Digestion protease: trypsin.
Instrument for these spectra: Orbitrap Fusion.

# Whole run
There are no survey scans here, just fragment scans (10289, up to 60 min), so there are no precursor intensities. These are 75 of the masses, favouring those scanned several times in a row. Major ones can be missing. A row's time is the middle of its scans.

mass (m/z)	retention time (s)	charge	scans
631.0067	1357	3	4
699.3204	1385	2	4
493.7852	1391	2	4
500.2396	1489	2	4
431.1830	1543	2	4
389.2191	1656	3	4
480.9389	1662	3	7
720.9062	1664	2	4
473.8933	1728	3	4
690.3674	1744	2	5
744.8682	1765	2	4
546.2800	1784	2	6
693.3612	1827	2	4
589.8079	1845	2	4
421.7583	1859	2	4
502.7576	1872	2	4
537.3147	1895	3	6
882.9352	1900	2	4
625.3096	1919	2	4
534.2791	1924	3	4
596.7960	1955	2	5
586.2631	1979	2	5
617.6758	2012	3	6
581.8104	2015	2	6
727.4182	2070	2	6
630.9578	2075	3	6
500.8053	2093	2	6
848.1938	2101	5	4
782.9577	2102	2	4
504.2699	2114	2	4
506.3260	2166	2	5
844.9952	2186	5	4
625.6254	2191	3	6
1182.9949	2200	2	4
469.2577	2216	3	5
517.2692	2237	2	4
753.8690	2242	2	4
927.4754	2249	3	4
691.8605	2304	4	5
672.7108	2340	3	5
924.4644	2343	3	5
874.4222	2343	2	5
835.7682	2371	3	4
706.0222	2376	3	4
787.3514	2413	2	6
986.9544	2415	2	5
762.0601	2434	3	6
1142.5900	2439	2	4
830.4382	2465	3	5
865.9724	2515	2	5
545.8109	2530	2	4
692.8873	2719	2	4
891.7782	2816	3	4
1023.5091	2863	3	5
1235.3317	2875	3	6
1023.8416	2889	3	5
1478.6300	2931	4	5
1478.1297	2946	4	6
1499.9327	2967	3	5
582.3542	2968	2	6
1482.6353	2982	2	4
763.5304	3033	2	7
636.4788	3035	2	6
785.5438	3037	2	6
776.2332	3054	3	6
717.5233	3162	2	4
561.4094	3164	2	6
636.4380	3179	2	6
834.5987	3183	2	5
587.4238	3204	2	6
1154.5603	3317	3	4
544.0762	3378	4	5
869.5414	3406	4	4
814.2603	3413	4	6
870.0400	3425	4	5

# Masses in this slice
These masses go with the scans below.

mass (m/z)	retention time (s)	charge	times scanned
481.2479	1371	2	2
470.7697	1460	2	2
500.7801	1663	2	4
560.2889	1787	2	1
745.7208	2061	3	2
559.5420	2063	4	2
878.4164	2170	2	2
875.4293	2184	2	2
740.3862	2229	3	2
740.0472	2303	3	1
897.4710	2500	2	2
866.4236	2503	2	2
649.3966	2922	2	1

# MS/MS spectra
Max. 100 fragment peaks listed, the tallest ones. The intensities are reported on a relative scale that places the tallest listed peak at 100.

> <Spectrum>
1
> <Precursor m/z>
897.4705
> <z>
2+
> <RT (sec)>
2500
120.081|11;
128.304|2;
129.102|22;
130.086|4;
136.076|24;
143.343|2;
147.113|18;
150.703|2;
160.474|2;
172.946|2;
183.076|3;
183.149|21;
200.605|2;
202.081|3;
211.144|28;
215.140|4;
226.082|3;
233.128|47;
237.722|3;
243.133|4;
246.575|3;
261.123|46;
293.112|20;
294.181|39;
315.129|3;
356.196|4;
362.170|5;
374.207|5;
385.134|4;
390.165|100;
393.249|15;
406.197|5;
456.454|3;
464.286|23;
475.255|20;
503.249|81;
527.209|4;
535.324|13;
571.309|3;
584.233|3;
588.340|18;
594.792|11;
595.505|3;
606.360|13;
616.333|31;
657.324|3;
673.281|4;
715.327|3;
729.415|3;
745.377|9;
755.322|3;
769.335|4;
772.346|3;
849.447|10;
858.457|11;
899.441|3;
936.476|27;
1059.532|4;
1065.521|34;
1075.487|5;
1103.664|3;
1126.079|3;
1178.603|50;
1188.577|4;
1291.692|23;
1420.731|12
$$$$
Leading candidate: IPYEILESNEAAAVFK [99%]
Ions assigned:
147.113 → y1
294.181 → y2
393.249 → y3
464.286 → y4
535.324 → y5
606.360 → y6
849.447 → y8
936.476 → y9
1065.521 → y10
1178.603 → y11
1291.692 → y12
1420.731 → y13
211.144 → b2
374.207 → b3
503.249 → b4
616.333 → b5
729.415 → b6
858.457 → b7
1059.532 → b9
1188.577 → b10
129.102 → y1-H2O
130.086 → y1-NH3
356.196 → b3-H2O
183.149 → a2
475.255 → a4
588.340 → a5
202.081 → int. SN
215.140 → int. EI-CO
233.128 → int. PY-CO
243.133 → int. EI
261.123 → int. PY
293.112 → int. YE
315.129 → int. NEA
390.165 → int. PYE
406.197 → int. YEI
745.377 → int. PYEILE
120.081 → imm(F)
136.076 → imm(Y)

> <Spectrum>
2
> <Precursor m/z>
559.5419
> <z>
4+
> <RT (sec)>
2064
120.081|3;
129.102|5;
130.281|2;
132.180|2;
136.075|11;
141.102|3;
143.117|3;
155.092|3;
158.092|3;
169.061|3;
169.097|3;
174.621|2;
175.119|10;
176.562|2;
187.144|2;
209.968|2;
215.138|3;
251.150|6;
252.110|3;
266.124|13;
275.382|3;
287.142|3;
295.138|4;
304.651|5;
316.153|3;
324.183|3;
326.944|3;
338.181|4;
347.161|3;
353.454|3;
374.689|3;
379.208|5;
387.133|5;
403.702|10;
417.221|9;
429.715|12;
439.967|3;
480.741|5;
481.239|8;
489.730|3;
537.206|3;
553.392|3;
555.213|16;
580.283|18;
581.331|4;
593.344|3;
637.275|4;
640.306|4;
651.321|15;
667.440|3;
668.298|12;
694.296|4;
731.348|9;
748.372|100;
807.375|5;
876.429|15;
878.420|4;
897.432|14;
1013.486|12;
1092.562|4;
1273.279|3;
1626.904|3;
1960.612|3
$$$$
Leading candidate: QGAM(ox)LHGLATLLHQPAYNQR [90%]
Ions assigned:
175.119 → y1
417.221 → y3
580.283 → y4
651.321 → y5
748.372 → y6
374.689 → y6 2+
876.429 → y7
1013.486 → y8
731.348 → y6-NH3
169.061 → b2-NH3
387.133 → b4-NH3
637.275 → b6-NH3
694.296 → b7-NH3
347.161 → b7-H2O 2+
807.375 → b8-NH3
403.702 → b8-H2O 2+
878.420 → b9-NH3
158.092 → a2
141.102 → int. PA-CO
169.097 → int. PA
187.144 → int. TL-CO
215.138 → int. TL
251.150 → int. LH
266.124 → int. HQ
379.208 → int. LHQ
136.075 → imm(Y)

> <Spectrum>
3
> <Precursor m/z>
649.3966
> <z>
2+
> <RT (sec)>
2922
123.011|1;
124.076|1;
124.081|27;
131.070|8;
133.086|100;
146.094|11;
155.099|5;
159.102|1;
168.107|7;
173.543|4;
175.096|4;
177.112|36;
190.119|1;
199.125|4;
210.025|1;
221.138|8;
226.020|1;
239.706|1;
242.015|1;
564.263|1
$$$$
Leading candidate: not identified

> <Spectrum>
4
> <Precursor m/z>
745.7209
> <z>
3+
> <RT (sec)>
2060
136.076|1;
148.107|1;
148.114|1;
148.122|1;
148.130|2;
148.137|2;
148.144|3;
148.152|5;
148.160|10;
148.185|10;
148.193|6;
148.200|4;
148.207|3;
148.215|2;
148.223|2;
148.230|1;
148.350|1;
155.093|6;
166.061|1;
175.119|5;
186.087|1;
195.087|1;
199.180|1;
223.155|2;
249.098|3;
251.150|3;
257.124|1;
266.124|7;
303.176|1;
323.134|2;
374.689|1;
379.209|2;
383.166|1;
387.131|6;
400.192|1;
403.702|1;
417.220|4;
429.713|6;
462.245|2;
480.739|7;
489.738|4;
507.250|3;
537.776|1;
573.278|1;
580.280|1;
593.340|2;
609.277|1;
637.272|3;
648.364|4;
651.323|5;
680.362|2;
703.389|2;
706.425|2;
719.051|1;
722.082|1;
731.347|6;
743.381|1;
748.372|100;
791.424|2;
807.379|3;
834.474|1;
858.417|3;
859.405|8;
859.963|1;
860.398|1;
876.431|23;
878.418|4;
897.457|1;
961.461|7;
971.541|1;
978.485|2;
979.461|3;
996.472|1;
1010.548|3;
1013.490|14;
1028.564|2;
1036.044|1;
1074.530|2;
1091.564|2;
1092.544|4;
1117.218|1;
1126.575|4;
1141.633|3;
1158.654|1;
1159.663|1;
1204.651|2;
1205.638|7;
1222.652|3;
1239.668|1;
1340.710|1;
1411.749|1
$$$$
The same neutral mass as scan 2, in a different charge state and at about the same time. Shared peaks include scan 2's y1, y3, y4, y5, y6, y6 2+, y7 and y8.
Leading candidate: QGAM(ox)LHGLATLLHQPAYNQR [99%]
Ions assigned:
175.119 → y1
303.176 → y2
417.220 → y3
580.280 → y4
651.323 → y5
748.372 → y6
374.689 → y6 2+
876.431 → y7
1013.490 → y8
507.250 → y8 2+
1126.575 → y9
1239.668 → y10
1340.710 → y11
1411.749 → y12
791.424 → y14 2+
859.963 → y15 2+
186.087 → b2
257.124 → b3
1222.652 → b12
680.362 → b13 2+
400.192 → y3-NH3
731.347 → y6-NH3
859.405 → y7-NH3
996.472 → y8-NH3
387.131 → b4-NH3
637.272 → b6-NH3
807.379 → b8-NH3
403.702 → b8-H2O 2+
878.418 → b9-NH3
978.485 → b10-H2O
979.461 → b10-NH3
489.738 → b10-H2O 2+
1091.564 → b11-H2O
1092.544 → b11-NH3
1158.654 → b12-CH4SO
1204.651 → b12-H2O
1205.638 → b12-NH3
195.087 → int. HG
223.155 → int. LH-CO
251.150 → int. LH
266.124 → int. HQ
379.209 → int. LHQ
136.076 → imm(Y)
1159.663 → b12-CH4SO isotope

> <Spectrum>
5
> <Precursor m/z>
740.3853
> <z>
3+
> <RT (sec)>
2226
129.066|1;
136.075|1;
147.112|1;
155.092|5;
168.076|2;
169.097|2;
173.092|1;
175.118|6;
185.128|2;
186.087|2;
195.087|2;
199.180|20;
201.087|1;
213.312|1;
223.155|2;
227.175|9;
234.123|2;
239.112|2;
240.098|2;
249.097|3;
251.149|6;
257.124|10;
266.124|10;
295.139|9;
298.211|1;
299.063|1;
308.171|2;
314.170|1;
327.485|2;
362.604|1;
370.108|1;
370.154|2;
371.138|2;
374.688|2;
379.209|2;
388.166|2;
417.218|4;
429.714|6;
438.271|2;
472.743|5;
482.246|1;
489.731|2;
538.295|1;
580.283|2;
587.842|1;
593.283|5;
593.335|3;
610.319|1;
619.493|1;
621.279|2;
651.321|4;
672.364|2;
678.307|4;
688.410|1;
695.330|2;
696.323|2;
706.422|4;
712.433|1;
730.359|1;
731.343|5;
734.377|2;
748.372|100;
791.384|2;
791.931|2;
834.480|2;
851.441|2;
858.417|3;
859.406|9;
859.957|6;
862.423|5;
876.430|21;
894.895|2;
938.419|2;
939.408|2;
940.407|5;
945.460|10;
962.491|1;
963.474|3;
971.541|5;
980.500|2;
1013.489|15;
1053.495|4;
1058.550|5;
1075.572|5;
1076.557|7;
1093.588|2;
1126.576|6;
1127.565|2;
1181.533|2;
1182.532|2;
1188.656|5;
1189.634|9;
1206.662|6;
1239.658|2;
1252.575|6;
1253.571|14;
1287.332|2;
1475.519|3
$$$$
Relative to scan 2, the neutral mass is about 16.00 Da lighter. Recurring here: that scan's y1, y3, y4, y5, y6, y6 2+, y7 and y8.
Leading candidate: QGAMLHGLATLLHQPAYNQR [99%]
Ions assigned:
175.118 → y1
417.218 → y3
580.283 → y4
651.321 → y5
748.372 → y6
374.688 → y6 2+
876.430 → y7
1013.489 → y8
1126.576 → y9
1239.658 → y10
859.957 → y15 2+
186.087 → b2
257.124 → b3
388.166 → b4
695.330 → b7
980.500 → b10
1093.588 → b11
1206.662 → b12
672.364 → b13 2+
731.343 → y6-NH3
859.406 → y7-NH3
851.441 → y15-NH3 2+
168.076 → b2-H2O
239.112 → b3-H2O
240.098 → b3-NH3
370.154 → b4-H2O
371.138 → b4-NH3
621.279 → b6-NH3
678.307 → b7-NH3
791.384 → b8-NH3
862.423 → b9-NH3
962.491 → b10-H2O
963.474 → b10-NH3
1075.572 → b11-H2O
1076.557 → b11-NH3
1188.656 → b12-H2O
1189.634 → b12-NH3
734.377 → precursor-H2O 3+
129.066 → int. GA
169.097 → int. PA
173.092 → int. AT
185.128 → int. LA
195.087 → int. HG
199.180 → int. LL-CO
223.155 → int. LH-CO
227.175 → int. LL
251.149 → int. LH
266.124 → int. HQ
308.171 → int. LHG
379.209 → int. LHQ
136.075 → imm(Y)

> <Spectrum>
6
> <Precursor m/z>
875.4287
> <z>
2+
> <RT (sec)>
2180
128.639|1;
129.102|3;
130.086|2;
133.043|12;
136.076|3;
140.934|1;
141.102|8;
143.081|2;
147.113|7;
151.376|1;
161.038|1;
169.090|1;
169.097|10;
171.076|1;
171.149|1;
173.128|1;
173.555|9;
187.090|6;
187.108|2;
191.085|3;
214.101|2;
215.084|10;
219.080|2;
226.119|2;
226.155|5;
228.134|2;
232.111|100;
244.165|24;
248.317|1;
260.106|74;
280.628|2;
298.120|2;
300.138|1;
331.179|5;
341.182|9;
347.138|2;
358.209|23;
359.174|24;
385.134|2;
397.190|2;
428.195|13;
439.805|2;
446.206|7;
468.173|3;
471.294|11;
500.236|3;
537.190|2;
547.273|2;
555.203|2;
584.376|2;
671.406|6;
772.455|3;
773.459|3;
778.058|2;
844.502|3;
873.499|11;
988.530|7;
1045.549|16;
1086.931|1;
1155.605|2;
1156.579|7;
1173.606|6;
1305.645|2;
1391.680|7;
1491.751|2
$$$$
Leading candidate: C(cam)VVSMQGN(deam)TTSIINPK [99%]
Ions assigned:
147.113 → y1
244.165 → y2
358.209 → y3
471.294 → y4
584.376 → y5
671.406 → y6
772.455 → y7
873.499 → y8
988.530 → y9
1045.549 → y10
1173.606 → y11
1391.680 → y13
260.106 → b2
359.174 → b3
446.206 → b4
129.102 → y1-H2O
130.086 → y1-NH3
226.155 → y2-H2O
341.182 → y3-NH3
1155.605 → y11-H2O
1156.579 → y11-NH3
428.195 → b4-H2O
133.043 → a1
232.111 → a2
331.179 → a3
169.097 → int. VS-H2O
187.108 → int. VS
191.085 → int. SM-CO
219.080 → int. SM
228.134 → int. IN
347.138 → int. SMQ

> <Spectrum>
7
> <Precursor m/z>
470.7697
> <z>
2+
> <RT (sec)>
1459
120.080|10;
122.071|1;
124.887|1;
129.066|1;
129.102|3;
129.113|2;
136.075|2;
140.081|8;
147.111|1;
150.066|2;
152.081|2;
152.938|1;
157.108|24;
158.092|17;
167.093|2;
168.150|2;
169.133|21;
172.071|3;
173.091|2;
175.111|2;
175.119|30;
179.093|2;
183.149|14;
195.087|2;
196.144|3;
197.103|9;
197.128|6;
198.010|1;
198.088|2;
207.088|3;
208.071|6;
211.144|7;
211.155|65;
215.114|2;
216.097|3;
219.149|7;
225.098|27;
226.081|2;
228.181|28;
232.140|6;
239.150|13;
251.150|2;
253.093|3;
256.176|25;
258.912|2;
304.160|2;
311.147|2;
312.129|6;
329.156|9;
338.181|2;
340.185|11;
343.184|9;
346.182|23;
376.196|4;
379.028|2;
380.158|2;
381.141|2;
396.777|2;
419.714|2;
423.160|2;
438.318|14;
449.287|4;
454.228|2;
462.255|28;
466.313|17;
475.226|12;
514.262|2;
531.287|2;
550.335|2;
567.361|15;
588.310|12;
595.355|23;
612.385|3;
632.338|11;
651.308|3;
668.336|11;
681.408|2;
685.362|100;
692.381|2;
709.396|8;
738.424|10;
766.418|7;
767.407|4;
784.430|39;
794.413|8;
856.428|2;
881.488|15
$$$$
Leading candidate: RVDGPALGR [25%] / other [75%]
Ions assigned:
175.119 → y1
232.140 → y2
685.362 → y7
343.184 → y7 2+
784.430 → y8
256.176 → b2
709.396 → b7
766.418 → b8
157.108 → y1-H2O
158.092 → y1-NH3
215.114 → y2-NH3
668.336 → y7-NH3
767.407 → y8-NH3
239.150 → b2-NH3
129.113 → a1
228.181 → a2
738.424 → a8
462.255 → precursor-NH3 2+

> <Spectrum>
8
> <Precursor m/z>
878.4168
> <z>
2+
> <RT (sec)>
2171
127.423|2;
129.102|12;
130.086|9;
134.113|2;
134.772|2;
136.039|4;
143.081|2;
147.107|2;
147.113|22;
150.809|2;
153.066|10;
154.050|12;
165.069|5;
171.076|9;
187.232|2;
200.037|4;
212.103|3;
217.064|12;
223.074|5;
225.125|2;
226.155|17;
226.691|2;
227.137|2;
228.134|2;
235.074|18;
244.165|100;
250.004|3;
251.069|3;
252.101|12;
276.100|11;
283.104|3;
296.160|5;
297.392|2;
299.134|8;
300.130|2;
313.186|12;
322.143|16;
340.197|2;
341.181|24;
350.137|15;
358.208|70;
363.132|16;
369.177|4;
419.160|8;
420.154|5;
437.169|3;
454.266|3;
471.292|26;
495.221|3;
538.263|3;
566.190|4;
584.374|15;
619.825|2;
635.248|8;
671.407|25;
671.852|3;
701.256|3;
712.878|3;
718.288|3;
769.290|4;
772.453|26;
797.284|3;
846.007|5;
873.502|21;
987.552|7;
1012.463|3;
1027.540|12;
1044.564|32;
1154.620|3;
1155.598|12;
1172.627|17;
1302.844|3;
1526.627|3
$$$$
Relative to scan 6, the neutral mass is about 5.98 Da heavier. The peaks in common include scan 6's y1, y2, y3, y4, y5, y6, y7 and y8.
Leading candidate: C(triox)VVSM(ox)QGNTTSIINPK [85%] / other [15%]
Ions assigned:
147.113 → y1
244.165 → y2
358.208 → y3
471.292 → y4
584.374 → y5
671.407 → y6
772.453 → y7
873.502 → y8
987.552 → y9
1044.564 → y10
1172.627 → y11
251.069 → b2
350.137 → b3
437.169 → b4
769.290 → b7
129.102 → y1-H2O
130.086 → y1-NH3
226.155 → y2-H2O
227.137 → y2-NH3
340.197 → y3-H2O
341.181 → y3-NH3
454.266 → y4-NH3
1027.540 → y10-NH3
1154.620 → y11-H2O
1155.598 → y11-NH3
419.160 → b4-H2O
566.190 → b5-H2O
223.074 → a2
322.143 → a3
212.103 → int. NP
217.064 → int. SM(ox)-H2O
228.134 → int. IN
235.074 → int. SM(ox)
276.100 → int. M(ox)Q
300.130 → int. QGN
363.132 → int. SM(ox)Q
420.154 → int. SM(ox)QG

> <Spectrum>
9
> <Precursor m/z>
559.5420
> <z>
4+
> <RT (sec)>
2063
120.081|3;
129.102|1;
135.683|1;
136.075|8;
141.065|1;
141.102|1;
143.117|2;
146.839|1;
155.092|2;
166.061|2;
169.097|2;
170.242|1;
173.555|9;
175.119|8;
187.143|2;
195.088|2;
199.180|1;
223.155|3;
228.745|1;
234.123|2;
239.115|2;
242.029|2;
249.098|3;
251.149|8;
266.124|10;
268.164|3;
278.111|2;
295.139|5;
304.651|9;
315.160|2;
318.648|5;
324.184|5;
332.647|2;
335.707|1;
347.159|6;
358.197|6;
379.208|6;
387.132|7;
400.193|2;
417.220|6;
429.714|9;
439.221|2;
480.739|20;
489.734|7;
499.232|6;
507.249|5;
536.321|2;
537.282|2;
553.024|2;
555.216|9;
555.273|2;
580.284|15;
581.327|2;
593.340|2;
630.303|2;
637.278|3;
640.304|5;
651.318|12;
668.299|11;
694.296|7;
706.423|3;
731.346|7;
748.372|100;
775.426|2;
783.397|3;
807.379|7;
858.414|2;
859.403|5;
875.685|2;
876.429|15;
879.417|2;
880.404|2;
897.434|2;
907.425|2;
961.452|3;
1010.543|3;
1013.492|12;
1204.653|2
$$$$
The same precursor as scan 2 and at about the same time. Recurring here: that scan's y1, y3, y4, y5, y6, y7 and y8.
Leading candidate: QGAM(ox)LHGLATLLHQPAYNQR [90%]
Ions assigned:
175.119 → y1
417.220 → y3
580.284 → y4
651.318 → y5
748.372 → y6
876.429 → y7
1013.492 → y8
507.249 → y8 2+
400.193 → y3-NH3
731.346 → y6-NH3
859.403 → y7-NH3
555.273 → y9-NH3 2+
239.115 → b3-H2O
387.132 → b4-NH3
499.232 → b5-H2O
637.278 → b6-NH3
318.648 → b6-H2O 2+
694.296 → b7-NH3
347.159 → b7-H2O 2+
807.379 → b8-NH3
439.221 → b9-H2O 2+
1204.653 → b12-H2O
141.102 → int. PA-CO
169.097 → int. PA
195.088 → int. HG
223.155 → int. LH-CO
251.149 → int. LH
266.124 → int. HQ
278.111 → int. YN
379.208 → int. LHQ
136.075 → imm(Y)

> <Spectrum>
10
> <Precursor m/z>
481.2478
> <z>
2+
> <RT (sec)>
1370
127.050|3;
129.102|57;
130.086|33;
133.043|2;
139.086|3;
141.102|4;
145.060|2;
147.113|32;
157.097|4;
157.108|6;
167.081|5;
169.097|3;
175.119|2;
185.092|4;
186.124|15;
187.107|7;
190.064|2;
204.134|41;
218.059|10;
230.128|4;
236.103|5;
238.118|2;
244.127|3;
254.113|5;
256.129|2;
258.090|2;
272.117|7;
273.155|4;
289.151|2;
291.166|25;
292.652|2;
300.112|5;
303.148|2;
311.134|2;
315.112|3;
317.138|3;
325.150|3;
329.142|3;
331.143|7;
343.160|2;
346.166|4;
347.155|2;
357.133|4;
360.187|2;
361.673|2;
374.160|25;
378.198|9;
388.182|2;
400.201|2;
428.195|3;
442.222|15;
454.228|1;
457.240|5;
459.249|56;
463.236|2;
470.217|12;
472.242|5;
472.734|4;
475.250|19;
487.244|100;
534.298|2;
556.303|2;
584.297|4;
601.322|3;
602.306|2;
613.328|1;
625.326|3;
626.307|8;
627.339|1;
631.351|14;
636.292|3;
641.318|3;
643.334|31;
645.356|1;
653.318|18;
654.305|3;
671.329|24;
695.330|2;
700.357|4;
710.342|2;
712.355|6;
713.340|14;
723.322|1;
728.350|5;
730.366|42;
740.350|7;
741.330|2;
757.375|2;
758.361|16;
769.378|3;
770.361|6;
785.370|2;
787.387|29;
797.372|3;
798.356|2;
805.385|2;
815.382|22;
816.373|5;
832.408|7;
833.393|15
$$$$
Leading candidate: RC(cam)GLPSSGK [99%]
Ions assigned:
147.113 → y1
204.134 → y2
291.166 → y3
378.198 → y4
475.250 → y5
645.356 → y7
805.385 → y8
317.138 → b2
374.160 → b3
487.244 → b4
244.127 → b4 2+
584.297 → b5
292.652 → b5 2+
671.329 → b6
758.361 → b7
815.382 → b8
129.102 → y1-H2O
130.086 → y1-NH3
186.124 → y2-H2O
187.107 → y2-NH3
273.155 → y3-H2O
360.187 → y4-H2O
457.240 → y5-H2O
627.339 → y7-H2O
300.112 → b2-NH3
357.133 → b3-NH3
470.217 → b4-NH3
653.318 → b6-H2O
654.305 → b6-NH3
740.350 → b7-H2O
741.330 → b7-NH3
797.372 → b8-H2O
798.356 → b8-NH3
346.166 → a3
459.249 → a4
556.303 → a5
643.334 → a6
730.366 → a7
787.387 → a8
472.242 → precursor-H2O 2+
472.734 → precursor-NH3 2+
127.050 → int. SG-H2O
145.060 → int. SG
157.097 → int. PS-CO
167.081 → int. PS-H2O
185.092 → int. PS
190.064 → int. C(cam)G-CO
218.059 → int. C(cam)G
331.143 → int. C(cam)GL
428.195 → int. C(cam)GLP
133.043 → imm(C(cam))

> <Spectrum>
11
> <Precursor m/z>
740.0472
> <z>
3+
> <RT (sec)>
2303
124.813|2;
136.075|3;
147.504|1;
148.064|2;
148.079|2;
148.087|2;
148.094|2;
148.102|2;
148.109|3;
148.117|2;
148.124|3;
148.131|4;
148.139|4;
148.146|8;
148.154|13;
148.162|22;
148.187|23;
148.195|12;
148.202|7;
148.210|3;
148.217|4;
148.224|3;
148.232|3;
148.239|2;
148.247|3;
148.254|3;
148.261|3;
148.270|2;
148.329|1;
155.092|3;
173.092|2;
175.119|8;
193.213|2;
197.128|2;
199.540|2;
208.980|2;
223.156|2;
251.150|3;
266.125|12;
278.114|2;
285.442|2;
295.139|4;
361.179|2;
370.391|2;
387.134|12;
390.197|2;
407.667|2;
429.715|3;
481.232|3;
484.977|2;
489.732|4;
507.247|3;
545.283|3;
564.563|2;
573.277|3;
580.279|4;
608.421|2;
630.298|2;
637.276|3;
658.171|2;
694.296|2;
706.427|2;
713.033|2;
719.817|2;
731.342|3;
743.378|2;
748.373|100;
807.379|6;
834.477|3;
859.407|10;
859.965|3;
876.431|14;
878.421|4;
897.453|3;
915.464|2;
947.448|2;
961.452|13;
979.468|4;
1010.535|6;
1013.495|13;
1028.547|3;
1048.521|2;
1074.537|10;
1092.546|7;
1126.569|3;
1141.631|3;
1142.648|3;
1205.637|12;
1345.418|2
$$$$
Against scan 2, this peptide measures about 17.02 Da lighter. Shared peaks include scan 2's y1, y4, y6, y7 and y8.
Leading candidate: (pyro)-QGAM(ox)LHGLATLLHQPAYNQR [99%]
Ions assigned:
175.119 → y1
580.279 → y4
748.373 → y6
876.431 → y7
1013.495 → y8
507.247 → y8 2+
1126.569 → y9
859.965 → y15 2+
387.134 → b4
637.276 → b6
694.296 → b7
807.379 → b8
878.421 → b9
979.468 → b10
1092.546 → b11
1205.637 → b12
731.342 → y6-NH3
859.407 → y7-NH3
573.277 → b6-CH4SO
630.298 → b7-CH4SO
743.378 → b8-CH4SO
915.464 → b10-CH4SO
961.452 → b10-H2O
481.232 → b10-H2O 2+
1028.547 → b11-CH4SO
1074.537 → b11-H2O
1141.631 → b12-CH4SO
173.092 → int. AT
223.156 → int. LH-CO
251.150 → int. LH
266.125 → int. HQ
278.114 → int. YN
136.075 → imm(Y)

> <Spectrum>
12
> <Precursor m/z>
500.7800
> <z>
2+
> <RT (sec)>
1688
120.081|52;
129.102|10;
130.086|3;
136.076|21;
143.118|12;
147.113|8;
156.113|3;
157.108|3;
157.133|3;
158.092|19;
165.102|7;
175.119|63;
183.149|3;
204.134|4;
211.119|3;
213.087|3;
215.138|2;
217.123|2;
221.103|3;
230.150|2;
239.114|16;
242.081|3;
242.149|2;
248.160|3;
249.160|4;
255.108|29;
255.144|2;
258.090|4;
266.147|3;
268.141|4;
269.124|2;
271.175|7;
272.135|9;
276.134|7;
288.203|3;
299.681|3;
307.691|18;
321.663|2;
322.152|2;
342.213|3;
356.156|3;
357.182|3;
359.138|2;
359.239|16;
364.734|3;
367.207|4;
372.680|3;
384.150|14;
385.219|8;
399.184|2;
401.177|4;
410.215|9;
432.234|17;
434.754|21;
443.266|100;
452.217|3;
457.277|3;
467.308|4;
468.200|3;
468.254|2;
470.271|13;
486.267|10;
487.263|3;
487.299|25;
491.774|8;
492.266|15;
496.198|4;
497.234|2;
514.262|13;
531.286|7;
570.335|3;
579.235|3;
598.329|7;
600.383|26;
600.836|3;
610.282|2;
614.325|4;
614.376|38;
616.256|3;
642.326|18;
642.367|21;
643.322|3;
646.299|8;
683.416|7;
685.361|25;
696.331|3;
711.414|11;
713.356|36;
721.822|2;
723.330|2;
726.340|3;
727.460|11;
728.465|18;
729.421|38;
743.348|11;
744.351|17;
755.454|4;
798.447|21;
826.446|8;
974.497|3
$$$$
Leading candidate: DRELQALR [99%]
Ions assigned:
175.119 → y1
288.203 → y2
359.239 → y3
487.299 → y4
600.383 → y5
729.421 → y6
443.266 → y7 2+
272.135 → b2
401.177 → b3
514.262 → b4
642.326 → b5
321.663 → b5 2+
713.356 → b6
357.182 → b6 2+
826.446 → b7
157.108 → y1-H2O
158.092 → y1-NH3
271.175 → y2-NH3
342.213 → y3-NH3
470.271 → y4-NH3
711.414 → y6-H2O
434.754 → y7-NH3 2+
255.108 → b2-NH3
384.150 → b3-NH3
497.234 → b4-NH3
696.331 → b6-NH3
614.325 → a5
685.361 → a6
798.447 → a7
491.774 → precursor-H2O 2+
492.266 → precursor-NH3 2+
242.149 → int. LQ
Likely also present: FQRPLLPC(cam)THTK (3+, m/z 499.94): y1 147.113, y2 248.160, b2 276.134, y3 385.219, b3 432.234, y4 486.267, b5 642.367, y5 646.299, y6 743.348, b6 755.454

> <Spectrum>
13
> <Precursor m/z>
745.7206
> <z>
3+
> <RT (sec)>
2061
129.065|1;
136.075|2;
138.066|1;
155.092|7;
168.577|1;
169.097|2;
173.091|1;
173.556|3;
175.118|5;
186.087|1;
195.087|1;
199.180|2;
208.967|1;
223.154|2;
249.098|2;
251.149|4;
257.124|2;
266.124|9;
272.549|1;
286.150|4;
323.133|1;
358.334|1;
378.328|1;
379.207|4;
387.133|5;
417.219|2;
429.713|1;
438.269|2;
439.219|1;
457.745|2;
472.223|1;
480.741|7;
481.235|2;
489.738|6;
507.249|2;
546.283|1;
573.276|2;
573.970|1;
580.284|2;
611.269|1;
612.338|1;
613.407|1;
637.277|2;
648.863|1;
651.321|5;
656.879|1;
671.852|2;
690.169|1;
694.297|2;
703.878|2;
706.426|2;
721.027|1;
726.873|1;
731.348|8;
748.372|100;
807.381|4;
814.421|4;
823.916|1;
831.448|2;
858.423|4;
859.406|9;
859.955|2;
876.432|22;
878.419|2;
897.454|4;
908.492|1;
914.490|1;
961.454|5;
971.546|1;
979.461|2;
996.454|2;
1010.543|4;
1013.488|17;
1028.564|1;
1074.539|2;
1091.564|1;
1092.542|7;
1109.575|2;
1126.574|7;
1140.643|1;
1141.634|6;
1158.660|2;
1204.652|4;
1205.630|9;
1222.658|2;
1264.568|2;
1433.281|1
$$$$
The same precursor as scan 4 and at about the same time. Shared peaks include that scan's y4, y5, y6, y7, y8, y8 2+, y9 and y15 2+.
Leading candidate: QGAM(ox)LHGLATLLHQPAYNQR [99%]
Ions assigned:
175.118 → y1
417.219 → y3
580.284 → y4
651.321 → y5
748.372 → y6
876.432 → y7
1013.488 → y8
507.249 → y8 2+
1126.574 → y9
859.955 → y15 2+
186.087 → b2
257.124 → b3
1109.575 → b11
1222.658 → b12
286.150 → y2-NH3
731.348 → y6-NH3
859.406 → y7-NH3
996.454 → y8-NH3
387.133 → b4-NH3
637.277 → b6-NH3
694.297 → b7-NH3
807.381 → b8-NH3
831.448 → b9-CH4SO
878.419 → b9-NH3
439.219 → b9-H2O 2+
979.461 → b10-NH3
1091.564 → b11-H2O
1092.542 → b11-NH3
546.283 → b11-H2O 2+
1158.660 → b12-CH4SO
1204.652 → b12-H2O
1205.630 → b12-NH3
671.852 → b13-NH3 2+
129.065 → int. GA
169.097 → int. PA
173.091 → int. AT
195.087 → int. HG
223.154 → int. LH-CO
251.149 → int. LH
266.124 → int. HQ
379.207 → int. LHQ
136.075 → imm(Y)

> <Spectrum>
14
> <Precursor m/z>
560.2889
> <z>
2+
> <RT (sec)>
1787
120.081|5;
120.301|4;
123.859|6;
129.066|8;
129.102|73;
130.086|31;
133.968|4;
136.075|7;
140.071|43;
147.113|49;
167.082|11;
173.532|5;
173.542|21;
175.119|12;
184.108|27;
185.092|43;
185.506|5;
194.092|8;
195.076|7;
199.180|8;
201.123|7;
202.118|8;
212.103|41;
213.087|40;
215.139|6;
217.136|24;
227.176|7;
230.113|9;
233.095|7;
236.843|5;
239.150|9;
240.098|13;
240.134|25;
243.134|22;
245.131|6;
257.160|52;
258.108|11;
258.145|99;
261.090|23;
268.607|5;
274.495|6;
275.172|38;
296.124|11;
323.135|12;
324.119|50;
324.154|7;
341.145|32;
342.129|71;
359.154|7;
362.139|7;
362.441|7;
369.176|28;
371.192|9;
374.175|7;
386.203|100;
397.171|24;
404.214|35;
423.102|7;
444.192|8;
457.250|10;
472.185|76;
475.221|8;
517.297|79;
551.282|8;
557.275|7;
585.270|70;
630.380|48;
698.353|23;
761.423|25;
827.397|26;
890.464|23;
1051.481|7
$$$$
Leading candidate: QTEMIIEQK [99%]
Ions assigned:
147.113 → y1
275.172 → y2
404.214 → y3
517.297 → y4
630.380 → y5
761.423 → y6
890.464 → y7
230.113 → b2
359.154 → b3
129.102 → y1-H2O
130.086 → y1-NH3
257.160 → y2-H2O
258.145 → y2-NH3
386.203 → y3-H2O
212.103 → b2-H2O
213.087 → b2-NH3
341.145 → b3-H2O
342.129 → b3-NH3
472.185 → b4-H2O
585.270 → b5-H2O
698.353 → b6-H2O
827.397 → b7-H2O
202.118 → a2
551.282 → precursor-H2O 2+
199.180 → int. II-CO
215.139 → int. IE-CO
217.136 → int. MI-CO
227.176 → int. II
233.095 → int. EM-CO
240.098 → int. EQ-H2O
243.134 → int. IE
245.131 → int. MI
258.108 → int. EQ
261.090 → int. EM
362.139 → int. TEM
371.192 → int. IEQ
374.175 → int. EMI
475.221 → int. TEMI

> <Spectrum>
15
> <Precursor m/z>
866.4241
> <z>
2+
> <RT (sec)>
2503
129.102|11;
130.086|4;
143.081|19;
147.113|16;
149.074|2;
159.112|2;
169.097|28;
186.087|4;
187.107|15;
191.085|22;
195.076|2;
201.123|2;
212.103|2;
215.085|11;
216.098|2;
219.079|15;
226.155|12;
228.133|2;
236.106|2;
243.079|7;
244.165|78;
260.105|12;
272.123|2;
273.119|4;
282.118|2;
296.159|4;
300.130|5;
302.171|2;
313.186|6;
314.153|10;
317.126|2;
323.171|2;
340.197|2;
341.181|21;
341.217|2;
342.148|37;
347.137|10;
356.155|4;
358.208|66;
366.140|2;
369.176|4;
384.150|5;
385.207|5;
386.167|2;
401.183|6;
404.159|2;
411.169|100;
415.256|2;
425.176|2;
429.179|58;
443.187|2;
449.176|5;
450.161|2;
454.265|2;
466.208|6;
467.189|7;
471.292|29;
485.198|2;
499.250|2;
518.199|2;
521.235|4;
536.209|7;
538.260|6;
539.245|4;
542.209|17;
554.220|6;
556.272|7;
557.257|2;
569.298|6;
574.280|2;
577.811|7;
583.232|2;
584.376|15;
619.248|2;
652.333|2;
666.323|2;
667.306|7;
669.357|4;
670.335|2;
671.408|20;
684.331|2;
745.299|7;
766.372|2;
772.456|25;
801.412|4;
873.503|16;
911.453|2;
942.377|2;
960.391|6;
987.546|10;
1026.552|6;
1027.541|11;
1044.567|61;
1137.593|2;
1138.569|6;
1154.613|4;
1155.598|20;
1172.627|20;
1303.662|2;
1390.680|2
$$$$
Relative to scan 6, this peptide measures about 18.01 Da lighter. Recurring here: scan 6's y1, y2, y3, y4, y5, y6, y7 and y8.
Leading candidate: C(pyrocam)VVSMQGNTTSIINPK [75%] / other [25%]
Ions assigned:
147.113 → y1
244.165 → y2
358.208 → y3
471.292 → y4
584.376 → y5
671.408 → y6
772.456 → y7
873.503 → y8
987.546 → y9
1044.567 → y10
1172.627 → y11
1303.662 → y12
652.333 → y12 2+
243.079 → b2
342.148 → b3
429.179 → b4
745.299 → b7
960.391 → b9
129.102 → y1-H2O
130.086 → y1-NH3
226.155 → y2-H2O
340.197 → y3-H2O
341.181 → y3-NH3
454.265 → y4-NH3
1026.552 → y10-H2O
1027.541 → y10-NH3
1154.613 → y11-H2O
1155.598 → y11-NH3
577.811 → y11-H2O 2+
411.169 → b4-H2O
542.209 → b5-H2O
942.377 → b9-H2O
215.085 → a2
314.153 → a3
401.183 → a4
159.112 → int. VS-CO
169.097 → int. VS-H2O
186.087 → int. QG
187.107 → int. VS
191.085 → int. SM-CO
201.123 → int. SI
212.103 → int. NP
216.098 → int. NT
219.079 → int. SM
228.133 → int. IN
260.105 → int. MQ
273.119 → int. GNT
300.130 → int. QGN
302.171 → int. TSI
317.126 → int. MQG
341.217 → int. IIN
347.137 → int. SMQ
404.159 → int. SMQG
415.256 → int. TSII

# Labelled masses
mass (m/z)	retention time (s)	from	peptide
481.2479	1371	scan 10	RC(cam)GLPSSGK
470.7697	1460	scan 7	RVDGPALGR (only a guess)
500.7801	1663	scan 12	DRELQALR
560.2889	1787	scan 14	QTEMIIEQK
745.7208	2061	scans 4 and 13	QGAM(ox)LHGLATLLHQPAYNQR
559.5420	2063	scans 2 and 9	QGAM(ox)LHGLATLLHQPAYNQR
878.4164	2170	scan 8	C(triox)VVSM(ox)QGNTTSIINPK
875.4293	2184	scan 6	C(cam)VVSMQGN(deam)TTSIINPK
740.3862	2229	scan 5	QGAMLHGLATLLHQPAYNQR
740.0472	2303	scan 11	(pyro)-QGAM(ox)LHGLATLLHQPAYNQR
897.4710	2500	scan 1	IPYEILESNEAAAVFK
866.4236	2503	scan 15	C(pyrocam)VVSMQGNTTSIINPK (uncertain)
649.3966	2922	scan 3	unknown